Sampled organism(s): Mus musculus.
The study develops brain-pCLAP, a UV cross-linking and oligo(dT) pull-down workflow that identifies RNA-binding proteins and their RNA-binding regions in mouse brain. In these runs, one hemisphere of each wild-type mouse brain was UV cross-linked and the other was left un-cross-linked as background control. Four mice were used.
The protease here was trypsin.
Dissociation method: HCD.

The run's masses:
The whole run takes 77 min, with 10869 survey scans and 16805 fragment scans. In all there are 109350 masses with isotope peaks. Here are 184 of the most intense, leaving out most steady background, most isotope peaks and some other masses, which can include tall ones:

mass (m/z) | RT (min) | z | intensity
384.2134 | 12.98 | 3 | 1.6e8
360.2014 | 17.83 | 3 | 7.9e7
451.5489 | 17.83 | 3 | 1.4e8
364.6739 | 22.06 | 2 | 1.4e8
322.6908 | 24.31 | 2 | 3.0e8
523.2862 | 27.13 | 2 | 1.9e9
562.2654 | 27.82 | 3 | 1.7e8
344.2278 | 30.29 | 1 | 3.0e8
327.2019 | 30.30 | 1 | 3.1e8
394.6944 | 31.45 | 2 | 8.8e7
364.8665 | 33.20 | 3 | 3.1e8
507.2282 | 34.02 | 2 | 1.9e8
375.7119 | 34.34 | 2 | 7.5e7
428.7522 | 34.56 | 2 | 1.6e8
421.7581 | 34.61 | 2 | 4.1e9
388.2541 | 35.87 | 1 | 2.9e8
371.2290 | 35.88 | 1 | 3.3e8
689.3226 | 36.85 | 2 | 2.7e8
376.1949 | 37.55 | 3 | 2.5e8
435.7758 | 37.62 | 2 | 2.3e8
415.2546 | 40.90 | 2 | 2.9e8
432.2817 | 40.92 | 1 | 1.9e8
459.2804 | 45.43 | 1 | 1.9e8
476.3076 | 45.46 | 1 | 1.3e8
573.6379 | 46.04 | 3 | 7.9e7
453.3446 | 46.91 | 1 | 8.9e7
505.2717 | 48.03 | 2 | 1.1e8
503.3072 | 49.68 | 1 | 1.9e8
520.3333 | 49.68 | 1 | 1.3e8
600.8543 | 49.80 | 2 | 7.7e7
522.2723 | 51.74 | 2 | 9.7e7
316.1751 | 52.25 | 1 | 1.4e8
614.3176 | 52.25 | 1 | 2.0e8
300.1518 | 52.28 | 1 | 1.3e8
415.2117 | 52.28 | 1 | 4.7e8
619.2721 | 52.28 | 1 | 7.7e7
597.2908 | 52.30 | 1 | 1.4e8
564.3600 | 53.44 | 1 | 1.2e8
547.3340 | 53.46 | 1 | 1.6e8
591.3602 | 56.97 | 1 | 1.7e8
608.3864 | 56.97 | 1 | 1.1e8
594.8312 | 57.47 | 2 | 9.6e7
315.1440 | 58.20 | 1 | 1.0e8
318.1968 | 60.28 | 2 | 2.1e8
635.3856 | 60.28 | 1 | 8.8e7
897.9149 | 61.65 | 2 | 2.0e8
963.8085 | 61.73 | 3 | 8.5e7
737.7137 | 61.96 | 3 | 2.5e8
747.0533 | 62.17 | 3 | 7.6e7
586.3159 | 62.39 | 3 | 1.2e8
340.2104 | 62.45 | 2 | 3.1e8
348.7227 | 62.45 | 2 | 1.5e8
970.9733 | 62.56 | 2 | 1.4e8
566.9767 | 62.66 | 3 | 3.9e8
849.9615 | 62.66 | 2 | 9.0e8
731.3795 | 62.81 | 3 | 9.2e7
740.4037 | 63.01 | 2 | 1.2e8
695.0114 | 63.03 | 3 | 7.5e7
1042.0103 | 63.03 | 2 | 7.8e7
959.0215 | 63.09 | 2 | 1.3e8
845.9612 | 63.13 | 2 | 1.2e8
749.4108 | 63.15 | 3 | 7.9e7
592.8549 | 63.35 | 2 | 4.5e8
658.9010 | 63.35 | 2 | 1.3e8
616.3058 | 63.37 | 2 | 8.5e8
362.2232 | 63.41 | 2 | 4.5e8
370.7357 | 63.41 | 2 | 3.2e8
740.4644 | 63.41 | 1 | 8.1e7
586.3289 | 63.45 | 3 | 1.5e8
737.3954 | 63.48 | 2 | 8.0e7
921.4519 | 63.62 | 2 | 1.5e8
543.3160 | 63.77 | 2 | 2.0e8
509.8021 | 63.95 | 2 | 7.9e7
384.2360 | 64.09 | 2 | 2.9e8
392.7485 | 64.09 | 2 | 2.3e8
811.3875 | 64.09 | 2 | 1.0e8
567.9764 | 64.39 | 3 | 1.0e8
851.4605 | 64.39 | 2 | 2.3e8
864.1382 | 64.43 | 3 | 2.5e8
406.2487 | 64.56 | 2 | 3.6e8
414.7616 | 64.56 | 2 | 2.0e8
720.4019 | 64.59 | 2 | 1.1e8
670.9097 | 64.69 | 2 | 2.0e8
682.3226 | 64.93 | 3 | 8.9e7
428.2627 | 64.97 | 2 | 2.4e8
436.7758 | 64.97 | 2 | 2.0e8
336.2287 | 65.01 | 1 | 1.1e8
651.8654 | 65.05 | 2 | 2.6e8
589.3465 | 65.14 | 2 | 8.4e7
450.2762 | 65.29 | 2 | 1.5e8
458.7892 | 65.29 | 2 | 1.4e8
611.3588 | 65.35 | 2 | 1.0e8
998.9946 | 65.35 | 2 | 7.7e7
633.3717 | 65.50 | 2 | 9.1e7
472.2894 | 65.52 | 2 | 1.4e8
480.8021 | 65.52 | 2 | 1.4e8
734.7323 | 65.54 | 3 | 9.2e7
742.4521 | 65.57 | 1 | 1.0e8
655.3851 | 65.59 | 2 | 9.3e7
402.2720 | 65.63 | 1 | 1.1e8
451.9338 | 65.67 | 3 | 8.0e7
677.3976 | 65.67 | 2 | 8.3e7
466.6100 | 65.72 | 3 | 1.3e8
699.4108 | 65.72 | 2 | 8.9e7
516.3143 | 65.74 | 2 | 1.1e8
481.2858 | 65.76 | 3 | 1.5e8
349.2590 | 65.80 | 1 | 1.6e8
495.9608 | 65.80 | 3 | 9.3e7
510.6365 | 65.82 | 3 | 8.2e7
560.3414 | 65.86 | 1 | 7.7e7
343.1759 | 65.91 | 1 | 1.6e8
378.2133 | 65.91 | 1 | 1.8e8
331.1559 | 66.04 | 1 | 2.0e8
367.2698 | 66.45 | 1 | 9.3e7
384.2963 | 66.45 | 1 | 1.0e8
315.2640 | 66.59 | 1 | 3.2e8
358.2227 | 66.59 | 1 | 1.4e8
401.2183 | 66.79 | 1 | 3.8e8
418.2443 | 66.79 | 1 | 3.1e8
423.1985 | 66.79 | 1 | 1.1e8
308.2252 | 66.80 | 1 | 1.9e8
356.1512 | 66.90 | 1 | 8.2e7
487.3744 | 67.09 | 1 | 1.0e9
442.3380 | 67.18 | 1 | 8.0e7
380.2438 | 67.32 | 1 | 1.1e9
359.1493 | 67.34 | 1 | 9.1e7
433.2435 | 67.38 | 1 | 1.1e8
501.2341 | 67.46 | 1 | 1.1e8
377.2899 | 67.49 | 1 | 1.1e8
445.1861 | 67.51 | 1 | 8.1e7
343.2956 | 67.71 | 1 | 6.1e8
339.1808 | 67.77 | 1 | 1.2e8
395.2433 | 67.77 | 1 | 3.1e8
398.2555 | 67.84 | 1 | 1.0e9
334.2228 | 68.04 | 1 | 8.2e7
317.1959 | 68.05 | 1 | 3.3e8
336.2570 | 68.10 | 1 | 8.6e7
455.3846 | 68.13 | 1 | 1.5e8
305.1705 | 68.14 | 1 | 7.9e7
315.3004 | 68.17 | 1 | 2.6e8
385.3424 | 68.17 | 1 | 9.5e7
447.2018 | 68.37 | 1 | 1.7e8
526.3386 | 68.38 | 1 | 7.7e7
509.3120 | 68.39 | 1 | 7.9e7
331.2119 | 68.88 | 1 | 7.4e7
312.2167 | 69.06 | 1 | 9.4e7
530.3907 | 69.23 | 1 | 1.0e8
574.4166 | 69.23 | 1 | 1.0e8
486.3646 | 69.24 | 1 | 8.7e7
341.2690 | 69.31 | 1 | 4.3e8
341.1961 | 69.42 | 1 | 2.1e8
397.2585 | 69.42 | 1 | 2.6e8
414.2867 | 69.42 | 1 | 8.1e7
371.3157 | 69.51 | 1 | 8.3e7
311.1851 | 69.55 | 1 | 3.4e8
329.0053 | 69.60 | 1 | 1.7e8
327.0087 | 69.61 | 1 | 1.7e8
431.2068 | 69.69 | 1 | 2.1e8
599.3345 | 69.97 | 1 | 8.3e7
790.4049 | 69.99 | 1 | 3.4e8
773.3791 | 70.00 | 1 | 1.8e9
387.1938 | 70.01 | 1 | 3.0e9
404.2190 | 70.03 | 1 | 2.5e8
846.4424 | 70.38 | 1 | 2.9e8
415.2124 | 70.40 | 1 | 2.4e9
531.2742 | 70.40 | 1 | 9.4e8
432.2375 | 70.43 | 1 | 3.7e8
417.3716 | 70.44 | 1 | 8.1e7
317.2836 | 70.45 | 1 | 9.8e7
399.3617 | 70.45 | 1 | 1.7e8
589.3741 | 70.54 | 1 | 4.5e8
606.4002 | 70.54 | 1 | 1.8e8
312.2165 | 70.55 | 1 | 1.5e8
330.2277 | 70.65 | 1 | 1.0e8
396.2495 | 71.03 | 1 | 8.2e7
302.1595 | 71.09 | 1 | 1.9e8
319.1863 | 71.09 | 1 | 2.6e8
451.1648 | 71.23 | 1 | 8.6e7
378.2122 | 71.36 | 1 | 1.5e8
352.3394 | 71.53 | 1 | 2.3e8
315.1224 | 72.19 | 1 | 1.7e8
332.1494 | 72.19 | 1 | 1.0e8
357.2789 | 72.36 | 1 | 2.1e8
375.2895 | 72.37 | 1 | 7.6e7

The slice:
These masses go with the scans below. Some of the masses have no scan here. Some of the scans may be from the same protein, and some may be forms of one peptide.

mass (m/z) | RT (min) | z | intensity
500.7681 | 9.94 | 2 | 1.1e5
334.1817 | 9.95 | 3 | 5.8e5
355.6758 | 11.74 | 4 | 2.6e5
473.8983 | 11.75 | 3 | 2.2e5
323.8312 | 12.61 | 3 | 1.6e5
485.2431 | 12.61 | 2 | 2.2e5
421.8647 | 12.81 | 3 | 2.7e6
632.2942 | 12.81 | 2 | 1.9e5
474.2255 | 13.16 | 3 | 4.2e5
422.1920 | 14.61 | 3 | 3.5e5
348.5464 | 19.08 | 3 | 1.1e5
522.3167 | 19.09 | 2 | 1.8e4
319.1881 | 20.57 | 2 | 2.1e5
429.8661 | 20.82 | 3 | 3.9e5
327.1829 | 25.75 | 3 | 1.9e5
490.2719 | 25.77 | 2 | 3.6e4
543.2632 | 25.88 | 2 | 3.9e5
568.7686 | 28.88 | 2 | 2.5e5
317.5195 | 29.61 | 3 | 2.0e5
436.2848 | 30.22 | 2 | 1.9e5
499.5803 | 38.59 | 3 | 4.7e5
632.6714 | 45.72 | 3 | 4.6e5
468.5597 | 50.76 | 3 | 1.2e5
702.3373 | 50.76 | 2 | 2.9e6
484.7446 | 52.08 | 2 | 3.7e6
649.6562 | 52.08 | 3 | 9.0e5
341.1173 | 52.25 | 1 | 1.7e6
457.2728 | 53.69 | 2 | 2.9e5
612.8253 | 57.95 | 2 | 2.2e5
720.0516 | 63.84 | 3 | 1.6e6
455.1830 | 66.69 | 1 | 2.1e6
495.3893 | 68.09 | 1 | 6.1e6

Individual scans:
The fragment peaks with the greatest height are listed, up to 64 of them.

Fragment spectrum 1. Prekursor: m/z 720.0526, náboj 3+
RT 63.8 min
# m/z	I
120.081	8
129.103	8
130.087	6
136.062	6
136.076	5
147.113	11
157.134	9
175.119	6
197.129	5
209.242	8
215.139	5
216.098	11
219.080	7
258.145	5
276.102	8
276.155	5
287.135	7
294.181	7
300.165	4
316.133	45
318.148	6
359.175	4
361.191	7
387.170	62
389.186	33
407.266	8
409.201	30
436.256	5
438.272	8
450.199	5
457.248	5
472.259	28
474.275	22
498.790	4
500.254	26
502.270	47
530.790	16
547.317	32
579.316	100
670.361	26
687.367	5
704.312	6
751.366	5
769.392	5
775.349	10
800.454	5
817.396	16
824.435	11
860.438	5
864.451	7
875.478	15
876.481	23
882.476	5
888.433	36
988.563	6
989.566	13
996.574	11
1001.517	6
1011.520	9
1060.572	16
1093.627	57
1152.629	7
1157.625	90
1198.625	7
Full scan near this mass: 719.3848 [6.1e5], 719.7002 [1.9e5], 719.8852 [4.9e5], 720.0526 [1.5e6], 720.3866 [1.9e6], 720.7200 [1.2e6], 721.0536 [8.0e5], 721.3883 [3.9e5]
Candidate: IGM(+31.99)AIPAMAIPPVIM(+15.99)NTLEK
Reliability: low
Not ruled out: none in contention
Source protein: Sideroflexin-3 (Sfxn3, Q91V61), if the peptide is right
Peak labels: y10++ = 579.316 | y10 = 1157.625 | b4-H2O = 387.170 | y10-CH4SO = 1093.627 | b3-H2O = 316.133 | b9 = 888.433 | y10-CH4SO++ = 547.317 | b5-H2O = 500.254 | y9 = 1060.572 | y9++ = 530.790 | b8 = 817.396 | y1 = 147.113 | y9-CH4SO = 996.574 | internal NT = 216.098 | y1-H2O = 129.103 | internal IPPV = 407.266 | y7 = 864.451 | internal PPV = 294.181 | y1-NH3 = 130.087 | b10 = 1001.517 | internal PVIM(+15.99) = 457.248 | y2 = 276.155 | y2-H2O = 258.145 | internal PV = 197.129 | y7-CH4SO = 800.454 | y6-CH4SO = 687.367 | y6 = 751.366 | internal TL = 215.139 | a9 = 860.438 | y9-CH4SO++ = 498.790

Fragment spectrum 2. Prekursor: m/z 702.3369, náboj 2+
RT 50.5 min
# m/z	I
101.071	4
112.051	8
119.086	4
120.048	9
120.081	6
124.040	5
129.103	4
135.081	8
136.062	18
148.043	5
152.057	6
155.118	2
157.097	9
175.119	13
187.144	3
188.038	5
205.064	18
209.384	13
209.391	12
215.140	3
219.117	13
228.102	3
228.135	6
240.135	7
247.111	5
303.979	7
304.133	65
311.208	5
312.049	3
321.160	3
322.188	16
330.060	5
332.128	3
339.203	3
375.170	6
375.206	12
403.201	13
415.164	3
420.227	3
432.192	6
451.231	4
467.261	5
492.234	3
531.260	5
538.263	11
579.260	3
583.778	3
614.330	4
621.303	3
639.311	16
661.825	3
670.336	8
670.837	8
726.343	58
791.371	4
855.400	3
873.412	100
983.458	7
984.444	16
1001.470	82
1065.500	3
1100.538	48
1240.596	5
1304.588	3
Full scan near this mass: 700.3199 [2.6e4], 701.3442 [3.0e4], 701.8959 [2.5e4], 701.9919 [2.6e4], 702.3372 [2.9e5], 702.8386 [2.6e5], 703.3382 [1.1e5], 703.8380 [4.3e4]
Candidate: VGM(+15.99)VQFSTSEFR
Reliability: very high
Not ruled out: none in contention
Source protein: Glutamate receptor 2 (Gria2, P23819)
Peak labels: y7 = 873.412 | y8 = 1001.470 | b3 = 304.133 | y6 = 726.343 | y9 = 1100.538 | internal GM(+15.99) = 205.064 | y2 = 322.188 | y8-NH3 = 984.444 | y5 = 639.311 | y1 = 175.119 | internal M(+15.99)V-CO = 219.117 | b4 = 403.201 | a4 = 375.206 | y4 = 538.263 | b2 = 157.097 | p-CH4SO++ M+1 = 670.837 | p-CH4SO++ = 670.336 | y8-H2O = 983.458 | b3-CH4SO = 240.135 | internal M(+15.99)VQ = 375.170 | internal GM(+15.99)VQ = 432.192 | F immonium = 120.081 | internal VQ = 228.135 | y11-CH4SO = 1240.596 | b5-CH4SO = 467.261 | internal M(+15.99)V = 247.111 | b5 = 531.260 | a2 = 129.103 | Q immonium = 101.071 | y3 = 451.231 | b6-CH4SO = 614.330 | y8-H2O++ = 492.234 | b4-CH4SO = 339.203 | y11 = 1304.588 | y5-H2O = 621.303 | y7-H2O = 855.400

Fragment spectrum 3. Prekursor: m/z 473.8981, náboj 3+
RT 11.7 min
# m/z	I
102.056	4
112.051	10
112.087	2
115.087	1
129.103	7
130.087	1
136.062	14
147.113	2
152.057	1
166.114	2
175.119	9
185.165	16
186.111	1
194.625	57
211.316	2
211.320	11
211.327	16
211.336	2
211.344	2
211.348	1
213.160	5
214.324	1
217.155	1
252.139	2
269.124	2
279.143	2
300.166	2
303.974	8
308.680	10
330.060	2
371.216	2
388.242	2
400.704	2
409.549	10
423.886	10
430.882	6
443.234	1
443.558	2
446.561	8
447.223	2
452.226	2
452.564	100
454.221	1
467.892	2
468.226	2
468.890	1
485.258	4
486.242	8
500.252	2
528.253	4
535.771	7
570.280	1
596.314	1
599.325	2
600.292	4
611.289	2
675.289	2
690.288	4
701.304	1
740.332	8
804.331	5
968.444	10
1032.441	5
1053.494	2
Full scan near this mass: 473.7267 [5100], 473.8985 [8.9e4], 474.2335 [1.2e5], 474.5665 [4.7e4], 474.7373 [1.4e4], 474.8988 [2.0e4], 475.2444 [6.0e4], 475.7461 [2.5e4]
Candidate: ERANGM(+15.99)ELDGRR
Reliability: very high
Not ruled out: none in contention
Source protein: Transformer-2 protein homolog beta (Tra2b, P62996) (or a close relative)
Peak labels: p-CH4SO+++ = 452.564 | y3++ = 194.625 | b9-CH4SO = 968.444 | y5++ = 308.680 | y1 = 175.119 | b7-CH4SO = 740.332 | y4-NH3 = 486.242 | y11+++ = 430.882 | b7 = 804.331 | b9 = 1032.441 | a1 = 102.056 | b5 = 528.253 | y4-H2O = 485.258 | p-NH3+++ = 468.226 | y5-NH3 = 599.325 | b2-NH3 = 269.124 | y2++ = 166.114 | p-H2O+++ = 467.892 | R-NH3 immonium = 112.087 | y3-NH3 = 371.216 | b6-CH4SO = 611.289 | y3 = 388.242 | y5-NH3++ = 300.166 | y4++ = 252.139 | b6 = 675.289 | y3-NH3++ = 186.111

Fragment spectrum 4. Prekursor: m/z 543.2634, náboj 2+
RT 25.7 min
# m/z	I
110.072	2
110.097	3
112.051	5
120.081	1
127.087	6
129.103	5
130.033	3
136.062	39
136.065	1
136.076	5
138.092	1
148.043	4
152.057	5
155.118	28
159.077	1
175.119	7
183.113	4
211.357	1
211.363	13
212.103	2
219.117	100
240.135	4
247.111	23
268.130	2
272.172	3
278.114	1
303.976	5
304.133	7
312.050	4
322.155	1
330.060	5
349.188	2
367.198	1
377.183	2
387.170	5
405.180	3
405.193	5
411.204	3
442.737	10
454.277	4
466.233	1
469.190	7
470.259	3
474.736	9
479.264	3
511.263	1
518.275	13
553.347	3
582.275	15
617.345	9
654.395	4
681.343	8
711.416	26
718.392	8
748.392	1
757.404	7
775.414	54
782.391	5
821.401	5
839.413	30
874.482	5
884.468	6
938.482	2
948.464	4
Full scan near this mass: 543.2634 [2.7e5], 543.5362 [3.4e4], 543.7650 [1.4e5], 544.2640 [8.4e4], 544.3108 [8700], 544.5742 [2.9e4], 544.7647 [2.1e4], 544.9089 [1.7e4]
Candidate: M(+15.99)VGTVIM(+31.99)MR
Reliability: low
Not ruled out: M(+15.99)VGTVIMM(+31.99)R, low
Source protein: Hippocalcin-like protein 4 (Hpcal4, Q8BGZ1)
Peak labels for the first candidate: a2 = 219.117 | y7 = 839.413 | b2 = 247.111 | y4 = 582.275 | y5 = 681.343 | b3 = 304.133 | y1 = 175.119 | y3 = 469.190 | y7-H2O = 821.401 | b4-H2O = 387.170 | y6 = 782.391 | b3-CH4SO = 240.135 | b2-CH4SO = 183.113 | y7-H2O++ = 411.204 | b4 = 405.180 | a4 = 377.183 | y8 = 938.482 | p-CH4SO++ = 511.263

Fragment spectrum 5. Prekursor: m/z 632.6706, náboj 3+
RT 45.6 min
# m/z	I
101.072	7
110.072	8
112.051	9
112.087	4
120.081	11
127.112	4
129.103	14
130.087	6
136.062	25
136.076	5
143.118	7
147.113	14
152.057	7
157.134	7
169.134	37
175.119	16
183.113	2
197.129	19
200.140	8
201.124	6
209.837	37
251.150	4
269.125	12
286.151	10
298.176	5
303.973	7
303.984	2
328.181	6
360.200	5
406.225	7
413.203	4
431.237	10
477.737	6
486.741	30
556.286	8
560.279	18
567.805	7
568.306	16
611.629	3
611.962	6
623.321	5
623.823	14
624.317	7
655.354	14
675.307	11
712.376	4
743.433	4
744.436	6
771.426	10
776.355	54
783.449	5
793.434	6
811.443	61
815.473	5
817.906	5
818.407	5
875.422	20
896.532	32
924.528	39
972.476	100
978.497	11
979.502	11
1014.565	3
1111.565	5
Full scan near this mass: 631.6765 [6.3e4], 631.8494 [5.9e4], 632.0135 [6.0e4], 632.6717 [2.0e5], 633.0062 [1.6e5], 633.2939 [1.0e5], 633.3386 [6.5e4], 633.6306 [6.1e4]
Candidate: QRELQVGIPVTDEAGQR
Reliability: very high
Not ruled out: none in contention
Source protein: Sideroflexin-3 (Sfxn3, Q91V61)
Peak labels: y9 = 972.476 | b7 = 811.443 | y7 = 776.355 | b8 = 924.528 | internal PV-CO = 169.134 | a8 = 896.532 | y9++ = 486.741 | y8 = 875.422 | internal PV = 197.129 | y5 = 560.279 | y1 = 175.119 | b5 = 655.354 | y6 = 675.307 | y2-NH3 = 286.151 | y4 = 431.237 | b7++ = 406.225 | a1 = 101.072 | b7-H2O = 793.434 | internal VT = 201.124 | b5++ = 328.181 | y9-H2O++ = 477.737 | internal PVT = 298.176 | y3 = 360.200 | a7 = 783.449 | R-NH3 immonium = 112.087 | internal PVTD = 413.203 | internal VT-H2O = 183.113

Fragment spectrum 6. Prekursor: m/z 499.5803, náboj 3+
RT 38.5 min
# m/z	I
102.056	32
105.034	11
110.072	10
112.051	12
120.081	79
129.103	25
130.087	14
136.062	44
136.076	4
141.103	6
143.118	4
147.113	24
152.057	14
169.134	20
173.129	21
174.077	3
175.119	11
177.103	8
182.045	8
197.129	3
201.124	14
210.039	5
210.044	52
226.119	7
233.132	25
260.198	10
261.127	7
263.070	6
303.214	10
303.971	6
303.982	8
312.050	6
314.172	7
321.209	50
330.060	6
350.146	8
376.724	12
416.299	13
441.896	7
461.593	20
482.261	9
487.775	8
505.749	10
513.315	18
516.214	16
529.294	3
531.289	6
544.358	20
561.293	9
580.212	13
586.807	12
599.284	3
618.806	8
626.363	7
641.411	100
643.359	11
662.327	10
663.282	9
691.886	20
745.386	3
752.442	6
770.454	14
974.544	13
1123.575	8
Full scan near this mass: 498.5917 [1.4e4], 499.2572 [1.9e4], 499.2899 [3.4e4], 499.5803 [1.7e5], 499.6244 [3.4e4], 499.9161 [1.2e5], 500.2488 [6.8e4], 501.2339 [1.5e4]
Candidate: M(+15.99)LDM(+15.99)GFEPQIRK
Reliability: very high
Not ruled out: none in contention
Source protein: Probable ATP-dependent RNA helicase DDX5 (Ddx5, Q61656) (or a close relative)
Peak labels: y5 = 641.411 | F immonium = 120.081 | y5++ = 321.209 | E immonium = 102.056 | y1-H2O = 129.103 | a2 = 233.132 | y1 = 147.113 | y4 = 544.358 | b5-CH4SO = 516.214 | y6 = 770.454 | y1-NH3 = 130.087 | b5 = 580.212 | y8 = 974.544 | y3 = 416.299 | y10-CH4SO++ = 586.807 | y6-H2O++ = 376.724 | y2 = 303.214 | b6-CH4SO = 663.282 | y9++ = 561.293 | y10++ = 618.806 | y8++ = 487.775 | internal PQ = 226.119 | b2 = 261.127 | y6-H2O = 752.442 | internal DM(+15.99) = 263.070 | y9-CH4SO++ = 529.294 | b2-CH4SO = 197.129

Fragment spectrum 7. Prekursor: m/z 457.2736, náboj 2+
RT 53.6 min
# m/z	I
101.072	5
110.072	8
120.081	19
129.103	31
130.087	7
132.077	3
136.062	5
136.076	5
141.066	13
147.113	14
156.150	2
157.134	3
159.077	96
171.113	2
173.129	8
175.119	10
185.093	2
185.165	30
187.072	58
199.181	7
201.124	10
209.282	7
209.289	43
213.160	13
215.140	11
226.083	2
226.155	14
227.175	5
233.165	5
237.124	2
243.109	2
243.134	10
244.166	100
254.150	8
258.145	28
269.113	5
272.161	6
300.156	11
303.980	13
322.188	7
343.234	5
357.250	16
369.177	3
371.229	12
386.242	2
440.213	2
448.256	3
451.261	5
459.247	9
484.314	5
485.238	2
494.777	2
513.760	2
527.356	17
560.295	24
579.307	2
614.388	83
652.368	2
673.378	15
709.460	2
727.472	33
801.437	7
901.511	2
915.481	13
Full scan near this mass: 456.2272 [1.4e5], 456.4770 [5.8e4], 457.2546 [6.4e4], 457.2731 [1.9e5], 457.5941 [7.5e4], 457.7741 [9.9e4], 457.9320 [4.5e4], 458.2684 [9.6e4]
Candidate: DALSAVLPK
Reliability: very high
Not ruled out: none in contention
Source protein: cGMP-dependent 3',5'-cyclic phosphodiesterase (Pde2a, Q922S4)
Peak labels: y2 = 244.166 | a2 = 159.077 | y6 = 614.388 | b2 = 187.072 | y7 = 727.472 | y1-H2O = 129.103 | internal VL-CO = 185.165 | internal SAV = 258.145 | y5 = 527.356 | y3 = 357.250 | y1 = 147.113 | y2-H2O = 226.155 | internal VL = 213.160 | internal LSAV = 371.229 | b3 = 300.156 | internal LS = 201.124 | internal LS-CO = 173.129 | y1-NH3 = 130.087 | a3 = 272.161 | b4-H2O = 369.177 | internal AV = 171.113 | y7-H2O = 709.460 | b5-H2O = 440.213 | b7-H2O = 652.368

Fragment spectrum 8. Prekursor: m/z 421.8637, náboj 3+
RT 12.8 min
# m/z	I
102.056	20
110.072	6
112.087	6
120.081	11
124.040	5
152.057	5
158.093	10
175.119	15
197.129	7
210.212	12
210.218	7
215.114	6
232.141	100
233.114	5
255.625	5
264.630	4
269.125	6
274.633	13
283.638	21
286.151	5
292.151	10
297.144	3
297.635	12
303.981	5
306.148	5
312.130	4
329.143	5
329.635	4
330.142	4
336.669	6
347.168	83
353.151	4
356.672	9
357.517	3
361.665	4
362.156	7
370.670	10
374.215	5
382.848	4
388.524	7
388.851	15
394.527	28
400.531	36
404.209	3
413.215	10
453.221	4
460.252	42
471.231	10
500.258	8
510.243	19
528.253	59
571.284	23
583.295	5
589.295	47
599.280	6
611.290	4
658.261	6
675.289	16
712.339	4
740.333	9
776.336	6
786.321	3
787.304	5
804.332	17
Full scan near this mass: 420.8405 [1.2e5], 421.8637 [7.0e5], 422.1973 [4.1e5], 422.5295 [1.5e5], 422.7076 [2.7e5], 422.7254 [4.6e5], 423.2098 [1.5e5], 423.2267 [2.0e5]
Against scan 3, this peptide measures about 156.10 Da lighter. Shared peaks include scan 3's b5, b6, b7 and y1. Shifted by that mass: that scan's y3 to 232.141 (y2 here).
Candidate: ERANGM(+15.99)ELDGR
Reliability: very high
Not ruled out: none in contention
Source protein: Transformer-2 protein homolog beta (Tra2b, P62996) (or a close relative)
Peak labels: y2 = 232.141 | y3 = 347.168 | b5 = 528.253 | y5 = 589.295 | y4 = 460.252 | p-CH4SO+++ = 400.531 | y5-H2O = 571.284 | a1 = 102.056 | b5-H2O = 510.243 | b7 = 804.332 | b6 = 675.289 | y1 = 175.119 | b4 = 471.231 | y1-NH3 = 158.093 | b7-CH4SO = 740.333 | a5 = 500.258 | y2-NH3 = 215.114 | a7 = 776.336 | b6-NH3 = 658.261 | b2-NH3 = 269.125 | R-NH3 immonium = 112.087 | b7-NH3 = 787.304 | b2 = 286.151 | b5-H2O++ = 255.625 | b6-H2O++ = 329.143 | y3-NH3 = 330.142 | b5++ = 264.630 | b6-CH4SO = 611.290 | b6-NH3++ = 329.635 | b4-H2O = 453.221 | b7-H2O = 786.321

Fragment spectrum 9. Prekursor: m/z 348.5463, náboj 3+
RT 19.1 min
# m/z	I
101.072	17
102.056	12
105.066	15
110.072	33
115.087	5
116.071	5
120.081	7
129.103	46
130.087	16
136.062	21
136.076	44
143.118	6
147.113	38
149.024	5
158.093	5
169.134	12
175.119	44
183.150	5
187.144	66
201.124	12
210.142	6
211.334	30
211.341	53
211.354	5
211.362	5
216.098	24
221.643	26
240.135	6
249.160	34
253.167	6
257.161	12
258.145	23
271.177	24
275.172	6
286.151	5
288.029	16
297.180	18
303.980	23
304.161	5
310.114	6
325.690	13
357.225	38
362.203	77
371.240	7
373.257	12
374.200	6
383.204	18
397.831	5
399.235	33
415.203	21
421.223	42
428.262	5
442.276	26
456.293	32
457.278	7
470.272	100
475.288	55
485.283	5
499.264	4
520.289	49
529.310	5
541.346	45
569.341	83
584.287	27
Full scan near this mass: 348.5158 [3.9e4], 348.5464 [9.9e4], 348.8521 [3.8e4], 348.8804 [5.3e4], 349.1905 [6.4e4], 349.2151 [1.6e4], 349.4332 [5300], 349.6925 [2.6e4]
Candidate: IREAVISQK
Reliability: very high
Not ruled out: none in contention
Source protein: cGMP-dependent 3',5'-cyclic phosphodiesterase (Pde2a, Q922S4)
Peak labels: b4 = 470.272 | b5 = 569.341 | y3 = 362.203 | y4 = 475.288 | y1-H2O = 129.103 | a5 = 541.346 | y1 = 147.113 | b3 = 399.235 | a4 = 442.276 | y2-NH3 = 258.145 | Q immonium = 101.072 | y1-NH3 = 130.087 | y2-H2O = 257.161 | E immonium = 102.056 | a3 = 371.240 | y4-H2O = 457.278 | b2-NH3 = 253.167 | y2 = 275.172

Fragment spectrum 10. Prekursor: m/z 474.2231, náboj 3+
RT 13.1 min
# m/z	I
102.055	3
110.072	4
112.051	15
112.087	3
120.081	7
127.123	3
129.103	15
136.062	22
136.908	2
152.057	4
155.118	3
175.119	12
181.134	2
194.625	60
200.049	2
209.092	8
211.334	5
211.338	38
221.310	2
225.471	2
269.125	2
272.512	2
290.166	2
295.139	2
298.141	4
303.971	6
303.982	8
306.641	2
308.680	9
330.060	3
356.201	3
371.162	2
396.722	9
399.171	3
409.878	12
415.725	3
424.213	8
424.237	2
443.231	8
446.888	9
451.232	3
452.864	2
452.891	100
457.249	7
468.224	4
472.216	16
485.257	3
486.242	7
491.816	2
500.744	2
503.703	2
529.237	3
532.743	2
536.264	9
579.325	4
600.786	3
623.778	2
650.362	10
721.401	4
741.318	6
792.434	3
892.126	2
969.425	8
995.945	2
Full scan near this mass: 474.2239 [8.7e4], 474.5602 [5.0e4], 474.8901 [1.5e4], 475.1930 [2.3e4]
Compared with scan 3, this peptide measures about 0.97 Da heavier. Shared peaks include scan 3's y1, y3++ and y5++. Moved by the same mass: that scan's b5 to 529.237.
Candidate: ERAN(+0.98)GM(+15.99)ELDGRR
Reliability: high
Not ruled out: none in contention
Source protein: Transformer-2 protein homolog beta (Tra2b, P62996) (or a close relative)
Peak labels: p-CH4SO+++ = 452.891 | y3++ = 194.625 | b4 = 472.216 | y1 = 175.119 | y5++ = 308.680 | b9-CH4SO = 969.425 | y4-NH3 = 486.242 | b7-CH4SO = 741.318 | p-H2O+++ = 468.224 | a1 = 102.055 | R-NH3 immonium = 112.087 | y4-H2O = 485.257 | b5 = 529.237 | y9-CH4SO++ = 500.744 | b11++ = 623.778 | b2-NH3 = 269.125 | y9++ = 532.743

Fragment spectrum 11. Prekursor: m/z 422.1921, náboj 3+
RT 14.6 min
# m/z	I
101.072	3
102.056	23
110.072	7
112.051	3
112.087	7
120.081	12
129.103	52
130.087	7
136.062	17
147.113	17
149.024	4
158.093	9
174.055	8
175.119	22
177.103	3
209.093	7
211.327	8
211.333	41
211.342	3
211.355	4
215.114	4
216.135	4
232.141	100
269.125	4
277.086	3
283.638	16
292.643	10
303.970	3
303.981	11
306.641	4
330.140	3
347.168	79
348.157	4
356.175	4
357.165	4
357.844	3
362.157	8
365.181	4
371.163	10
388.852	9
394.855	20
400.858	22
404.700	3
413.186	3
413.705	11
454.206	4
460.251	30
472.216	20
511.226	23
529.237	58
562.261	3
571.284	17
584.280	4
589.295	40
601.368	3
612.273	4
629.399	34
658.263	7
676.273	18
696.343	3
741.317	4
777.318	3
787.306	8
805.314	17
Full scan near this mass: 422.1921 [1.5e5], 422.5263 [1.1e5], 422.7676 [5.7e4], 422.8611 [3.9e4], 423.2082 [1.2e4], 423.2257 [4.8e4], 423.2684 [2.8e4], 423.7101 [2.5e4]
Compared with scan 8, this peptide measures about 0.99 Da heavier. The peaks in common include that scan's y1, y2, y3, y4 and y5. Shifted by that mass: that scan's b4 to 472.216, b5 to 529.237, b6 to 676.273, b7 to 805.314.
Candidate: ERAN(+0.98)GM(+15.99)ELDGR
Reliability: high
Not ruled out: none in contention
Source protein: Transformer-2 protein homolog beta (Tra2b, P62996) (or a close relative)
Peak labels: y2 = 232.141 | y3 = 347.168 | b5 = 529.237 | y5 = 589.295 | y4 = 460.251 | b5-H2O = 511.226 | a1 = 102.056 | p-CH4SO+++ = 400.858 | y1 = 175.119 | b4 = 472.216 | b6 = 676.273 | b7 = 805.314 | y5-H2O = 571.284 | y1-NH3 = 158.093 | b7-H2O = 787.306 | b6-H2O = 658.263 | R-NH3 immonium = 112.087 | b6-CH4SO = 612.273 | b4-H2O = 454.206 | b2-NH3 = 269.125 | y2-NH3 = 215.114 | b7-CH4SO = 741.317 | a7 = 777.318 | y3-NH3 = 330.140 | internal M(+15.99)E = 277.086

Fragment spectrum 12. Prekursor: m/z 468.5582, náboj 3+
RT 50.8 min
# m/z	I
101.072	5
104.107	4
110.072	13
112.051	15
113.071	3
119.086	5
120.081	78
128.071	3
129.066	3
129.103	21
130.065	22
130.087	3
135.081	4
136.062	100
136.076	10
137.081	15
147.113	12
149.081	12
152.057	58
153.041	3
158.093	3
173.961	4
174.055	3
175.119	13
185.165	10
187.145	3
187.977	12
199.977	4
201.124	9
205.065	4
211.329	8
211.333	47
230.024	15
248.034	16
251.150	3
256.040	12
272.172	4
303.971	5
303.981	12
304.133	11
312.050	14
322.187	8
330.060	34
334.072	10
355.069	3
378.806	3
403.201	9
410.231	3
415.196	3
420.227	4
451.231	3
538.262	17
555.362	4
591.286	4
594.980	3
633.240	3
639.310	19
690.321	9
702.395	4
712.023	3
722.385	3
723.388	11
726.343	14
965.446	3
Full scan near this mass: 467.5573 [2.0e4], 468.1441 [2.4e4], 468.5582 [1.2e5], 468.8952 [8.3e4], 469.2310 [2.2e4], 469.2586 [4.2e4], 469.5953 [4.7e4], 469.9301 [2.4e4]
The same neutral mass as scan 2, in a different charge state and at about the same time. The peaks in common include that scan's b3, b4, y1, y2, y3, y4, y5 and y6.
Candidate: VGM(+15.99)VQFSTSEFR
Reliability: very high
Not ruled out: none in contention
Source protein: Glutamate receptor 2 (Gria2, P23819)
Peak labels: F immonium = 120.081 | a2 = 129.103 | y5 = 639.310 | y4 = 538.262 | y6 = 726.343 | y1 = 175.119 | b3 = 304.133 | b4 = 403.201 | y2 = 322.187 | Q immonium = 101.072 | y3 = 451.231 | y1-NH3 = 158.093

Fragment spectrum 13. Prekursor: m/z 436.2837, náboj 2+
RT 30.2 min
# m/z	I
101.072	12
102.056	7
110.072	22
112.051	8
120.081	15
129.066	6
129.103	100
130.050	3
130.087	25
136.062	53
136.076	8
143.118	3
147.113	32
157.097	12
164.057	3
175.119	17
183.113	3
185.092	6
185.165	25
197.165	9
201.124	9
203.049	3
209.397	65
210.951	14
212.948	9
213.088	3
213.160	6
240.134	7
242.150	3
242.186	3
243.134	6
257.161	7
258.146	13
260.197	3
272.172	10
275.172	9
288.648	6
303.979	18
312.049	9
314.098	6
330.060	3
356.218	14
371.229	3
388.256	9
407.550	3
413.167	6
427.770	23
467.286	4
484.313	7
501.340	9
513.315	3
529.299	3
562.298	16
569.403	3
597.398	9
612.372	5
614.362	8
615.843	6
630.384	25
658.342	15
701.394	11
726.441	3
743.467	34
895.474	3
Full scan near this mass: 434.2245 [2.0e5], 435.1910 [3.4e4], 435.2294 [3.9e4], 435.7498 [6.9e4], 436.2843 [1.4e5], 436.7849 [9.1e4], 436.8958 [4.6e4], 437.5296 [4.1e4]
Candidate: KLELLQK
Reliability: very high
Not ruled out: none in contention
Source protein: Formin-2 (Fmn2, Q9JL04)
Peak labels: y1-H2O = 129.103 | y6 = 743.467 | y1 = 147.113 | y5 = 630.384 | y1-NH3 = 130.087 | p-NH3++ = 427.770 | internal LEL = 356.218 | y2-NH3 = 258.146 | Q immonium = 101.072 | y3 = 388.256 | y2 = 275.172 | b5 = 597.398 | y4 = 501.340 | b4 = 484.313 | y2-H2O = 257.161 | E immonium = 102.056 | y5-H2O = 612.372 | b4-NH3 = 467.286 | y6-NH3 = 726.441 | b3 = 371.229 | b2 = 242.186 | a5 = 569.403
Likely co-fragmented peptide: SPDLGHSTQIPR (3+), giving y1 = 175.119 | b2 = 185.092 | y2 = 272.172 | y4 = 513.315 | y5 = 614.362 | y6 = 701.394 | y8 = 895.474

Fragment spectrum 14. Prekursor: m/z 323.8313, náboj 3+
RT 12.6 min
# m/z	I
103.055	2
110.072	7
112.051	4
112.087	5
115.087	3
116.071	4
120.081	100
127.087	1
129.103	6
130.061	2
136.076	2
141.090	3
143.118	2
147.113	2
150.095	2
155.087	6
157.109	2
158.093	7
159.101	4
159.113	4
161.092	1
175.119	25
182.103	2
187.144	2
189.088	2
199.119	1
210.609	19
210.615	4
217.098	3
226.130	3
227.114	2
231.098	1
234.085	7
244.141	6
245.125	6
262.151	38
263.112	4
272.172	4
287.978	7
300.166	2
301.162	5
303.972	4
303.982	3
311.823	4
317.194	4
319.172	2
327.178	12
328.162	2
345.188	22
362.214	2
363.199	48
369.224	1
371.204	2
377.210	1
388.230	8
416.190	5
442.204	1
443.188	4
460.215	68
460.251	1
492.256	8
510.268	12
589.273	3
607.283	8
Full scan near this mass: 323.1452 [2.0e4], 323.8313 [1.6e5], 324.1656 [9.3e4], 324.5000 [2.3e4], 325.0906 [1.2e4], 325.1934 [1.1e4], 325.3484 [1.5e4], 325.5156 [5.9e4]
Candidate: RSTDFTSR
Reliability: very high
Not ruled out: none in contention
Source protein: ATP-dependent RNA helicase DHX15 (Dhx15, O35286)
Peak labels: F immonium = 120.081 | b4 = 460.215 | y3 = 363.199 | y2 = 262.151 | y1 = 175.119 | b3 = 345.188 | b3-H2O = 327.178 | y4 = 510.268 | b5 = 607.283 | y4-H2O = 492.256 | y1-NH3 = 158.093 | b2 = 244.141 | y2-NH3 = 245.125 | R-NH3 immonium = 112.087 | a3 = 317.194 | b4-NH3 = 443.188 | b2-H2O = 226.130 | b5-H2O = 589.273 | b2-NH3 = 227.114 | y1-H2O = 157.109 | internal ST = 189.088 | b3-NH3 = 328.162 | y3++ = 182.103 | internal ST-CO = 161.092 | b4-H2O = 442.204

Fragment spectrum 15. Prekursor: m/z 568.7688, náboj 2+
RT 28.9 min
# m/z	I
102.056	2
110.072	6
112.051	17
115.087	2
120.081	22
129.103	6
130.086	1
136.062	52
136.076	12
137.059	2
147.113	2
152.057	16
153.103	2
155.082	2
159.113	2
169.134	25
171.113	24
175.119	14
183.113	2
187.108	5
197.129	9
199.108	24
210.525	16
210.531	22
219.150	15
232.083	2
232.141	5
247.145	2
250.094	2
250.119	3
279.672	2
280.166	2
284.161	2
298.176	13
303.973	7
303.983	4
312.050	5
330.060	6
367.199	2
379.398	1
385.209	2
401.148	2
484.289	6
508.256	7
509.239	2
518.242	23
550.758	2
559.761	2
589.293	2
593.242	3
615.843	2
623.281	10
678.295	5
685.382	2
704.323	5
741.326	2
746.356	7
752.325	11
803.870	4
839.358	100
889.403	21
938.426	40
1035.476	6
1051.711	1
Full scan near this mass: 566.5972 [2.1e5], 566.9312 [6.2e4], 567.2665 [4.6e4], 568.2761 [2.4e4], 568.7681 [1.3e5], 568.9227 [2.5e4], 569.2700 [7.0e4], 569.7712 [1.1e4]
Candidate: TPVSEDM(+31.99)LGR
Reliability: high
Not ruled out: none in contention
Source protein: V-type proton ATPase subunit B, brain isoform (Atp6v1b2, P62814) (or a close relative)
Peak labels: y7 = 839.358 | y8 = 938.426 | internal PV-CO = 169.134 | a2 = 171.113 | b2 = 199.108 | y9++ = 518.242 | y1 = 175.119 | b3 = 298.176 | y6 = 752.325 | y5 = 623.281 | internal PV = 197.129 | y4 = 508.256 | y9 = 1035.476 | y2 = 232.141 | internal VS = 187.108 | p-H2O++ = 559.761 | y9-H2O++ = 509.239 | b3-H2O = 280.166 | E immonium = 102.056 | b4-H2O = 367.199 | internal PVS = 284.161 | internal VS-CO = 159.113 | b4 = 385.209

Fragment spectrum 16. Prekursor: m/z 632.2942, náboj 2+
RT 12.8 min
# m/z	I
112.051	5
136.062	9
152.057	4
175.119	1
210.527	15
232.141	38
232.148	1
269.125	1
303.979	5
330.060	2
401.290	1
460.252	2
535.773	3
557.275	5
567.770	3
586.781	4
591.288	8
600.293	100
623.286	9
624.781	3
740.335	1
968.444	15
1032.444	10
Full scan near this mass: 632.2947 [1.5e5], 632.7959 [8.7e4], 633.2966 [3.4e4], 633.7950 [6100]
The same neutral mass as scan 8, at another charge and at about the same time. The peaks in common include that scan's y1, y2 and y4.
Candidate: ERANGM(+15.99)ELDGR
Reliability: high
Not ruled out: none in contention
Source protein: Transformer-2 protein homolog beta (Tra2b, P62996) (or a close relative)
Peak labels: p-CH4SO++ = 600.293 | y2 = 232.141 | b9-CH4SO = 968.444 | b9 = 1032.444 | p-H2O++ = 623.286 | y10++ = 567.770 | y10-CH4SO++ = 535.773 | y4 = 460.252 | y1 = 175.119 | b2-NH3 = 269.125 | b7-CH4SO = 740.335

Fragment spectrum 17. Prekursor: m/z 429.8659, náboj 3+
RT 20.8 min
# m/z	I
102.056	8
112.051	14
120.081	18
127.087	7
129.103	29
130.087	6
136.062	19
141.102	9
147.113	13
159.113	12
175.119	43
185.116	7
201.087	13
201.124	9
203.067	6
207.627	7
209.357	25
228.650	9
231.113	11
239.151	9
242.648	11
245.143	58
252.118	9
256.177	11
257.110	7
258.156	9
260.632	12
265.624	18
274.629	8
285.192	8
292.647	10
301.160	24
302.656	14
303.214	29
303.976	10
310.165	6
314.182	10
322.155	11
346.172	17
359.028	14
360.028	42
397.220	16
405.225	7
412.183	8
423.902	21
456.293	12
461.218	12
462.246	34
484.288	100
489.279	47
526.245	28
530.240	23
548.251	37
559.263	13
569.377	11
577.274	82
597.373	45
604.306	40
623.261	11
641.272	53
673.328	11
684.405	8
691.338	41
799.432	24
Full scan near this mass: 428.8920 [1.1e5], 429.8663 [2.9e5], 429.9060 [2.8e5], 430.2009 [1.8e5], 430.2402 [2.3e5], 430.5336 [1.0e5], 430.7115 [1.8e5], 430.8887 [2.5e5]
Candidate: KGQM(+15.99)SVDGFM(+15.99)R
Reliability: very high
Not ruled out: none in contention
Source protein: 1-phosphatidylinositol 4,5-bisphosphate phosphodiesterase beta-1 (Plcb1, Q9Z1B3)
Peak labels: y5-CH4SO = 577.274 | y5 = 641.272 | y1 = 175.119 | b5 = 548.251 | y4-CH4SO = 462.246 | y4 = 526.245 | b5-H2O = 530.240 | b5-H2O++ = 265.624 | F immonium = 120.081 | b4-CH4SO = 397.220 | b4 = 461.218 | y5-H2O = 623.261 | b4++ = 231.113 | y2 = 322.155 | b3 = 314.182 | y2-CH4SO = 258.156 | b5++ = 274.629 | y3-CH4SO = 405.225

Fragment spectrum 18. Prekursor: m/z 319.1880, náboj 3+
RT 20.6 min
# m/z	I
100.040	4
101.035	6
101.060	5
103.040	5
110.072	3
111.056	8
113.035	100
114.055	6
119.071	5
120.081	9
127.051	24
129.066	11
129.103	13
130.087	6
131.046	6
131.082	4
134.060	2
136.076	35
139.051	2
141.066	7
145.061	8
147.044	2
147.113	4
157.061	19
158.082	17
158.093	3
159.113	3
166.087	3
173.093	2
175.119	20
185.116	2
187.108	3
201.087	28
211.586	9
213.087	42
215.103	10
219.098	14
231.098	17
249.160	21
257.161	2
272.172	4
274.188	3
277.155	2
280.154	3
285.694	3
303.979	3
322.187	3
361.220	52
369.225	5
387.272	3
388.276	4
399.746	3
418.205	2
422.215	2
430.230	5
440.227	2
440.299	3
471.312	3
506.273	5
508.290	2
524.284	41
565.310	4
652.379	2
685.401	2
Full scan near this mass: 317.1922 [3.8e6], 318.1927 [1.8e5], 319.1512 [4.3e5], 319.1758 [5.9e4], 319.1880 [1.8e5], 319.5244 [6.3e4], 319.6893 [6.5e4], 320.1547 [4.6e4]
Candidate: unknown

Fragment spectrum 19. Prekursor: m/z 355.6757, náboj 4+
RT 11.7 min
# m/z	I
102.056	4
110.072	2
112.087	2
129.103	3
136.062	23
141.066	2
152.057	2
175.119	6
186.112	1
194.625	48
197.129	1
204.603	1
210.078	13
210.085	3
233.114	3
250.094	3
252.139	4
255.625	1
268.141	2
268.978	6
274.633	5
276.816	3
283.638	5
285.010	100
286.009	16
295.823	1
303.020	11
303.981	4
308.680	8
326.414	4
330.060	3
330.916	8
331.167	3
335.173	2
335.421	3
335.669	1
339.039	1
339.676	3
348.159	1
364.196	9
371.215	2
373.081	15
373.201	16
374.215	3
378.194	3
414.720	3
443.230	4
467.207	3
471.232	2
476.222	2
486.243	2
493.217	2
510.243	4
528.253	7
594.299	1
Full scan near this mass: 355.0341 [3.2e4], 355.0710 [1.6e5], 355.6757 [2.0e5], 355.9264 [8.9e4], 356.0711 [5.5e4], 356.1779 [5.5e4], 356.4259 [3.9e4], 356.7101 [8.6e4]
Same neutral mass as scan 3, in a different charge state and at about the same time. The peaks in common include that scan's b5, y1, y3++, y4++ and y5++.
Candidate: ERANGM(+15.99)ELDGRR
Reliability: very high
Not ruled out: none in contention
Source protein: Transformer-2 protein homolog beta (Tra2b, P62996) (or a close relative)
Peak labels: y3++ = 194.625 | y6++ = 373.201 | y6-H2O++ = 364.196 | y5++ = 308.680 | b5 = 528.253 | y1 = 175.119 | y4++ = 252.139 | b5-H2O = 510.243 | a1 = 102.056 | p-CH4SO++++ = 339.676 | y4-NH3 = 486.243 | y3-NH3 = 371.215 | b2-H2O = 268.141 | b4 = 471.232 | R-NH3 immonium = 112.087 | b5-H2O++ = 255.625 | y3-NH3++ = 186.112

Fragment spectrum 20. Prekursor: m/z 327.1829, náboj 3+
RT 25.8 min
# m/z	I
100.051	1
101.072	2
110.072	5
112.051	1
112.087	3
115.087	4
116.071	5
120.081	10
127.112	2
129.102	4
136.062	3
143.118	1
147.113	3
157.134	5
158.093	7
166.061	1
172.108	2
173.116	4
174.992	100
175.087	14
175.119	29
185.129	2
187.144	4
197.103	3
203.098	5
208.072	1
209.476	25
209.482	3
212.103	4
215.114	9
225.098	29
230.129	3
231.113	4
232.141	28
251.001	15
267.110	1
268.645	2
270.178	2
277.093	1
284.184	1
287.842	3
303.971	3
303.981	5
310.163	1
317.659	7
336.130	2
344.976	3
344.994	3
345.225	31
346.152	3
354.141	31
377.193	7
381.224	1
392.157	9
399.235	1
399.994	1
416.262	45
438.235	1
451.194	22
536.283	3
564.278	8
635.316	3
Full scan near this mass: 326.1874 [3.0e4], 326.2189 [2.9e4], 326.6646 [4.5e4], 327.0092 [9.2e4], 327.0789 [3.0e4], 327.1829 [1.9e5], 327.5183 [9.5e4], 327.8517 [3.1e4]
Candidate: SHEPLALGR
Reliability: very high
Not ruled out: none in contention
Source protein: Basement membrane-specific heparan sulfate proteoglycan core protein (Hspg2, Q05793)
Peak labels: y4 = 416.262 | y3 = 345.225 | b3 = 354.141 | b2 = 225.098 | y1 = 175.119 | y2 = 232.141 | b4 = 451.194 | y2-NH3 = 215.114 | b5 = 564.278 | y1-NH3 = 158.093 | internal LA-CO = 157.134 | H immonium = 110.072 | y3++ = 173.116 | a5 = 536.283 | a2 = 197.103 | b6 = 635.316 | R-NH3 immonium = 112.087 | b3-H2O = 336.130 | internal LA = 185.129 | y4-NH3 = 399.235 | internal HE = 267.110

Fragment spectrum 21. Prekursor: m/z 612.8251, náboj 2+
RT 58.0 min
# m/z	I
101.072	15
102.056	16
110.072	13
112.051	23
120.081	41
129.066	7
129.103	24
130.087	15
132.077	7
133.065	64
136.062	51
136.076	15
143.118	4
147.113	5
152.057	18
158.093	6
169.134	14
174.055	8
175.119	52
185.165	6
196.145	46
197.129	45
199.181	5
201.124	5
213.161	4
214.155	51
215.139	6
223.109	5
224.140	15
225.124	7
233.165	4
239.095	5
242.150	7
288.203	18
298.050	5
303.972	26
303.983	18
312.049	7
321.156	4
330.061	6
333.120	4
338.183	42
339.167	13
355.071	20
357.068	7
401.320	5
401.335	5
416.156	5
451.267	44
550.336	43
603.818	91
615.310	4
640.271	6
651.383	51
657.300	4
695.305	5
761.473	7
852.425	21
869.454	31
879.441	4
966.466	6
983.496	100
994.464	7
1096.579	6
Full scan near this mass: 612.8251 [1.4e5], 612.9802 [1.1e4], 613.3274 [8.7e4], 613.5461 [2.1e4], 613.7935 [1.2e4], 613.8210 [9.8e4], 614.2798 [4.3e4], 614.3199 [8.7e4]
Candidate: QINW(+31.99)TVLYR
Reliability: high
Not ruled out: none in contention
Source protein: Large ribosomal subunit protein eL24 (Rpl24, Q8BP67)
Peak labels: y7 = 983.496 | p-H2O++ = 603.818 | y1 = 175.119 | a2 = 214.155 | y5 = 651.383 | y3 = 451.267 | y4 = 550.336 | y2 = 338.183 | y6 = 869.454 | y6-NH3 = 852.425 | b2-H2O = 224.140 | Y immonium = 136.076 | a1 = 101.072 | b3-NH3 = 339.167 | b2 = 242.150 | b2-NH3 = 225.124 | internal VL-CO = 185.165 | y1-NH3 = 158.093 | y7-NH3 = 966.466 | y8 = 1096.579 | internal TV = 201.124 | internal NW(+31.99) = 333.120 | internal VL = 213.161 | y2-NH3 = 321.156 | b5-H2O = 657.300

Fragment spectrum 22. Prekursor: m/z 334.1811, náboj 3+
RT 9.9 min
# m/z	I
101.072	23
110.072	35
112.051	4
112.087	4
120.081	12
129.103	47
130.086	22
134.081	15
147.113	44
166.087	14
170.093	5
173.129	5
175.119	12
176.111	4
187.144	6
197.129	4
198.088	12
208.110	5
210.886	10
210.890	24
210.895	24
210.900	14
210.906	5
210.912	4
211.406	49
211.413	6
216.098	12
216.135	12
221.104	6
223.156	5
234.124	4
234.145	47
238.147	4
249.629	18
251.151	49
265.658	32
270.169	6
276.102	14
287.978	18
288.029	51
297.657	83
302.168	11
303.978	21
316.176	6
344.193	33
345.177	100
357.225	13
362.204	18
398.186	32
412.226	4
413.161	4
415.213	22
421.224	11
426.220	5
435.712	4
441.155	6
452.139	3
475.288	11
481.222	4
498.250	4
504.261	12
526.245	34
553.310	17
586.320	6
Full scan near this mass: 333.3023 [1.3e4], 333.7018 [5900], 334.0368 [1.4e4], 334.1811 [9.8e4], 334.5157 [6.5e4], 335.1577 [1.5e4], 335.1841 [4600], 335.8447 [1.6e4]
Candidate: LHM(+15.99)QLQSK
Reliability: very high
Not ruled out: none in contention
Source protein: Beta-soluble NSF attachment protein (Napb, P28663)
Peak labels: y3-NH3 = 345.177 | b2 = 251.151 | y1-H2O = 129.103 | y2 = 234.145 | y1 = 147.113 | H immonium = 110.072 | b4 = 526.245 | y3-H2O = 344.193 | b3 = 398.186 | Q immonium = 101.072 | y1-NH3 = 130.086 | y3 = 362.204 | y2-H2O = 216.135 | y4 = 475.288 | y5-NH3 = 586.320 | a2 = 223.156 | y7-NH3++ = 435.712 | internal HM(+15.99)Q = 413.161 | y4++ = 238.147 | a4 = 498.250

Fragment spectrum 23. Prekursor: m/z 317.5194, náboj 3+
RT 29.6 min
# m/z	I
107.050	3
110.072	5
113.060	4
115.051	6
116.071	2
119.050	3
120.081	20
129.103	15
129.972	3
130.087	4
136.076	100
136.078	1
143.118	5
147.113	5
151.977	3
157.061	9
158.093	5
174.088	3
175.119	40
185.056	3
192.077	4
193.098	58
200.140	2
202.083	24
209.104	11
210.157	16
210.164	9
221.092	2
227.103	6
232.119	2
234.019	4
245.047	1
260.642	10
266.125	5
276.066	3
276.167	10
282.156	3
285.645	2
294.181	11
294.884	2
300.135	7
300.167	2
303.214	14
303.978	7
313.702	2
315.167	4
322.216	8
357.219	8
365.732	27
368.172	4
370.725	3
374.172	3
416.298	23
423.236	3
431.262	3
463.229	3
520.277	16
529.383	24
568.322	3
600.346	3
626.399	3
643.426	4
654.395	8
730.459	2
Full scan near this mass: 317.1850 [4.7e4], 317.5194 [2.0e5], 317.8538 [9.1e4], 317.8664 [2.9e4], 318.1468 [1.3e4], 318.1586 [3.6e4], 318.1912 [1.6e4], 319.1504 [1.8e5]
Candidate: GYSNLLKR
Reliability: very high
Not ruled out: none in contention
Source protein: Probable ATP-dependent RNA helicase DDX5 (Ddx5, Q61656)
Peak labels: Y immonium = 136.076 | a2 = 193.098 | y1 = 175.119 | y6++ = 365.732 | internal SN = 202.083 | y4 = 529.383 | y3 = 416.298 | y2 = 303.214 | y5++ = 322.216 | y6-NH3++ = 357.219 | y1-NH3 = 158.093 | internal SNL = 315.167 | y5 = 643.426 | y5-NH3 = 626.399 | internal SN-CO = 174.088 | y5-NH3++ = 313.702 | y3-NH3++ = 200.140 | b2 = 221.092 | y6 = 730.459

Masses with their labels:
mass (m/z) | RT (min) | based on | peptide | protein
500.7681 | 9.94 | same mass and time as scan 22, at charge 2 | LHM(+15.99)QLQSK | Napb
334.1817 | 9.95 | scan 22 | LHM(+15.99)QLQSK | Napb
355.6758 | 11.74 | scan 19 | ERANGM(+15.99)ELDGRR | Tra2b (or a close relative)
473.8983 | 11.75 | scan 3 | ERANGM(+15.99)ELDGRR | Tra2b (or a close relative)
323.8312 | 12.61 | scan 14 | RSTDFTSR | Dhx15
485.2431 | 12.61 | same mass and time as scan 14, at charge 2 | RSTDFTSR | Dhx15
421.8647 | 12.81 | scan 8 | ERANGM(+15.99)ELDGR | Tra2b (or a close relative)
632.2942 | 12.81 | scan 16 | ERANGM(+15.99)ELDGR | Tra2b (or a close relative)
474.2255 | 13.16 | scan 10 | ERAN(+0.98)GM(+15.99)ELDGRR | Tra2b (or a close relative)
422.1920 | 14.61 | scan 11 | ERAN(+0.98)GM(+15.99)ELDGR | Tra2b (or a close relative)
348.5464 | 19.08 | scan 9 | IREAVISQK | Pde2a
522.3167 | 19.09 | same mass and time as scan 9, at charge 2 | IREAVISQK | Pde2a
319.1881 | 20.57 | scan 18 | unassigned | -
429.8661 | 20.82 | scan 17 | KGQM(+15.99)SVDGFM(+15.99)R | Plcb1
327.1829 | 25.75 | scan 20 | SHEPLALGR | Hspg2
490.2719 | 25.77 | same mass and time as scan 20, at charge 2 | SHEPLALGR | Hspg2
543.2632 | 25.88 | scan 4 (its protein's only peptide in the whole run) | M(+15.99)VGTVIM(+31.99)MR (site uncertain) | Hpcal4 (rests on one peptide)
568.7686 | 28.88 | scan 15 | TPVSEDM(+31.99)LGR | Atp6v1b2 (or a close relative)
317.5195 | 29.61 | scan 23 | GYSNLLKR | Ddx5
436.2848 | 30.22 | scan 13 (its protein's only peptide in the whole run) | KLELLQK | Fmn2 (rests on one peptide)
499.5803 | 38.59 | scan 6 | M(+15.99)LDM(+15.99)GFEPQIRK | Ddx5 (or a close relative)
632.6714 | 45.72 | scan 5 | QRELQVGIPVTDEAGQR | Sfxn3
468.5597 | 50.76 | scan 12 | VGM(+15.99)VQFSTSEFR | Gria2
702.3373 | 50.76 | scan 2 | VGM(+15.99)VQFSTSEFR | Gria2
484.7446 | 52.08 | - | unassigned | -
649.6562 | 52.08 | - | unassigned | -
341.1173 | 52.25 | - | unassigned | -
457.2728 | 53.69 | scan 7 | DALSAVLPK | Pde2a
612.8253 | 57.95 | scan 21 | QINW(+31.99)TVLYR | Rpl24
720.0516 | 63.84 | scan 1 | IGM(+31.99)AIPAMAIPPVIM(+15.99)NTLEK (only a guess) | Sfxn3, if the peptide is right
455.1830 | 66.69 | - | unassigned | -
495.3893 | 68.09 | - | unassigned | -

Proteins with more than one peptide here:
- Scans 3, 8, 10, 11, 16 and 19: 2 peptides of Transformer-2 protein homolog beta (Tra2b, P62996). These scans cover residues 177-188 of its 288 residues. Each could also come from a close relative.
- Scans 6 and 23: 2 peptides of Probable ATP-dependent RNA helicase DDX5 (Ddx5, Q61656). These scans cover residues 253-264 and 517-524 of its 614 residues. 1 of the peptides could also come from a close relative.
- Scans 7 and 9: 2 peptides of cGMP-dependent 3',5'-cyclic phosphodiesterase (Pde2a, Q922S4). These scans cover residues 67-75 and 105-113 of its 939 residues.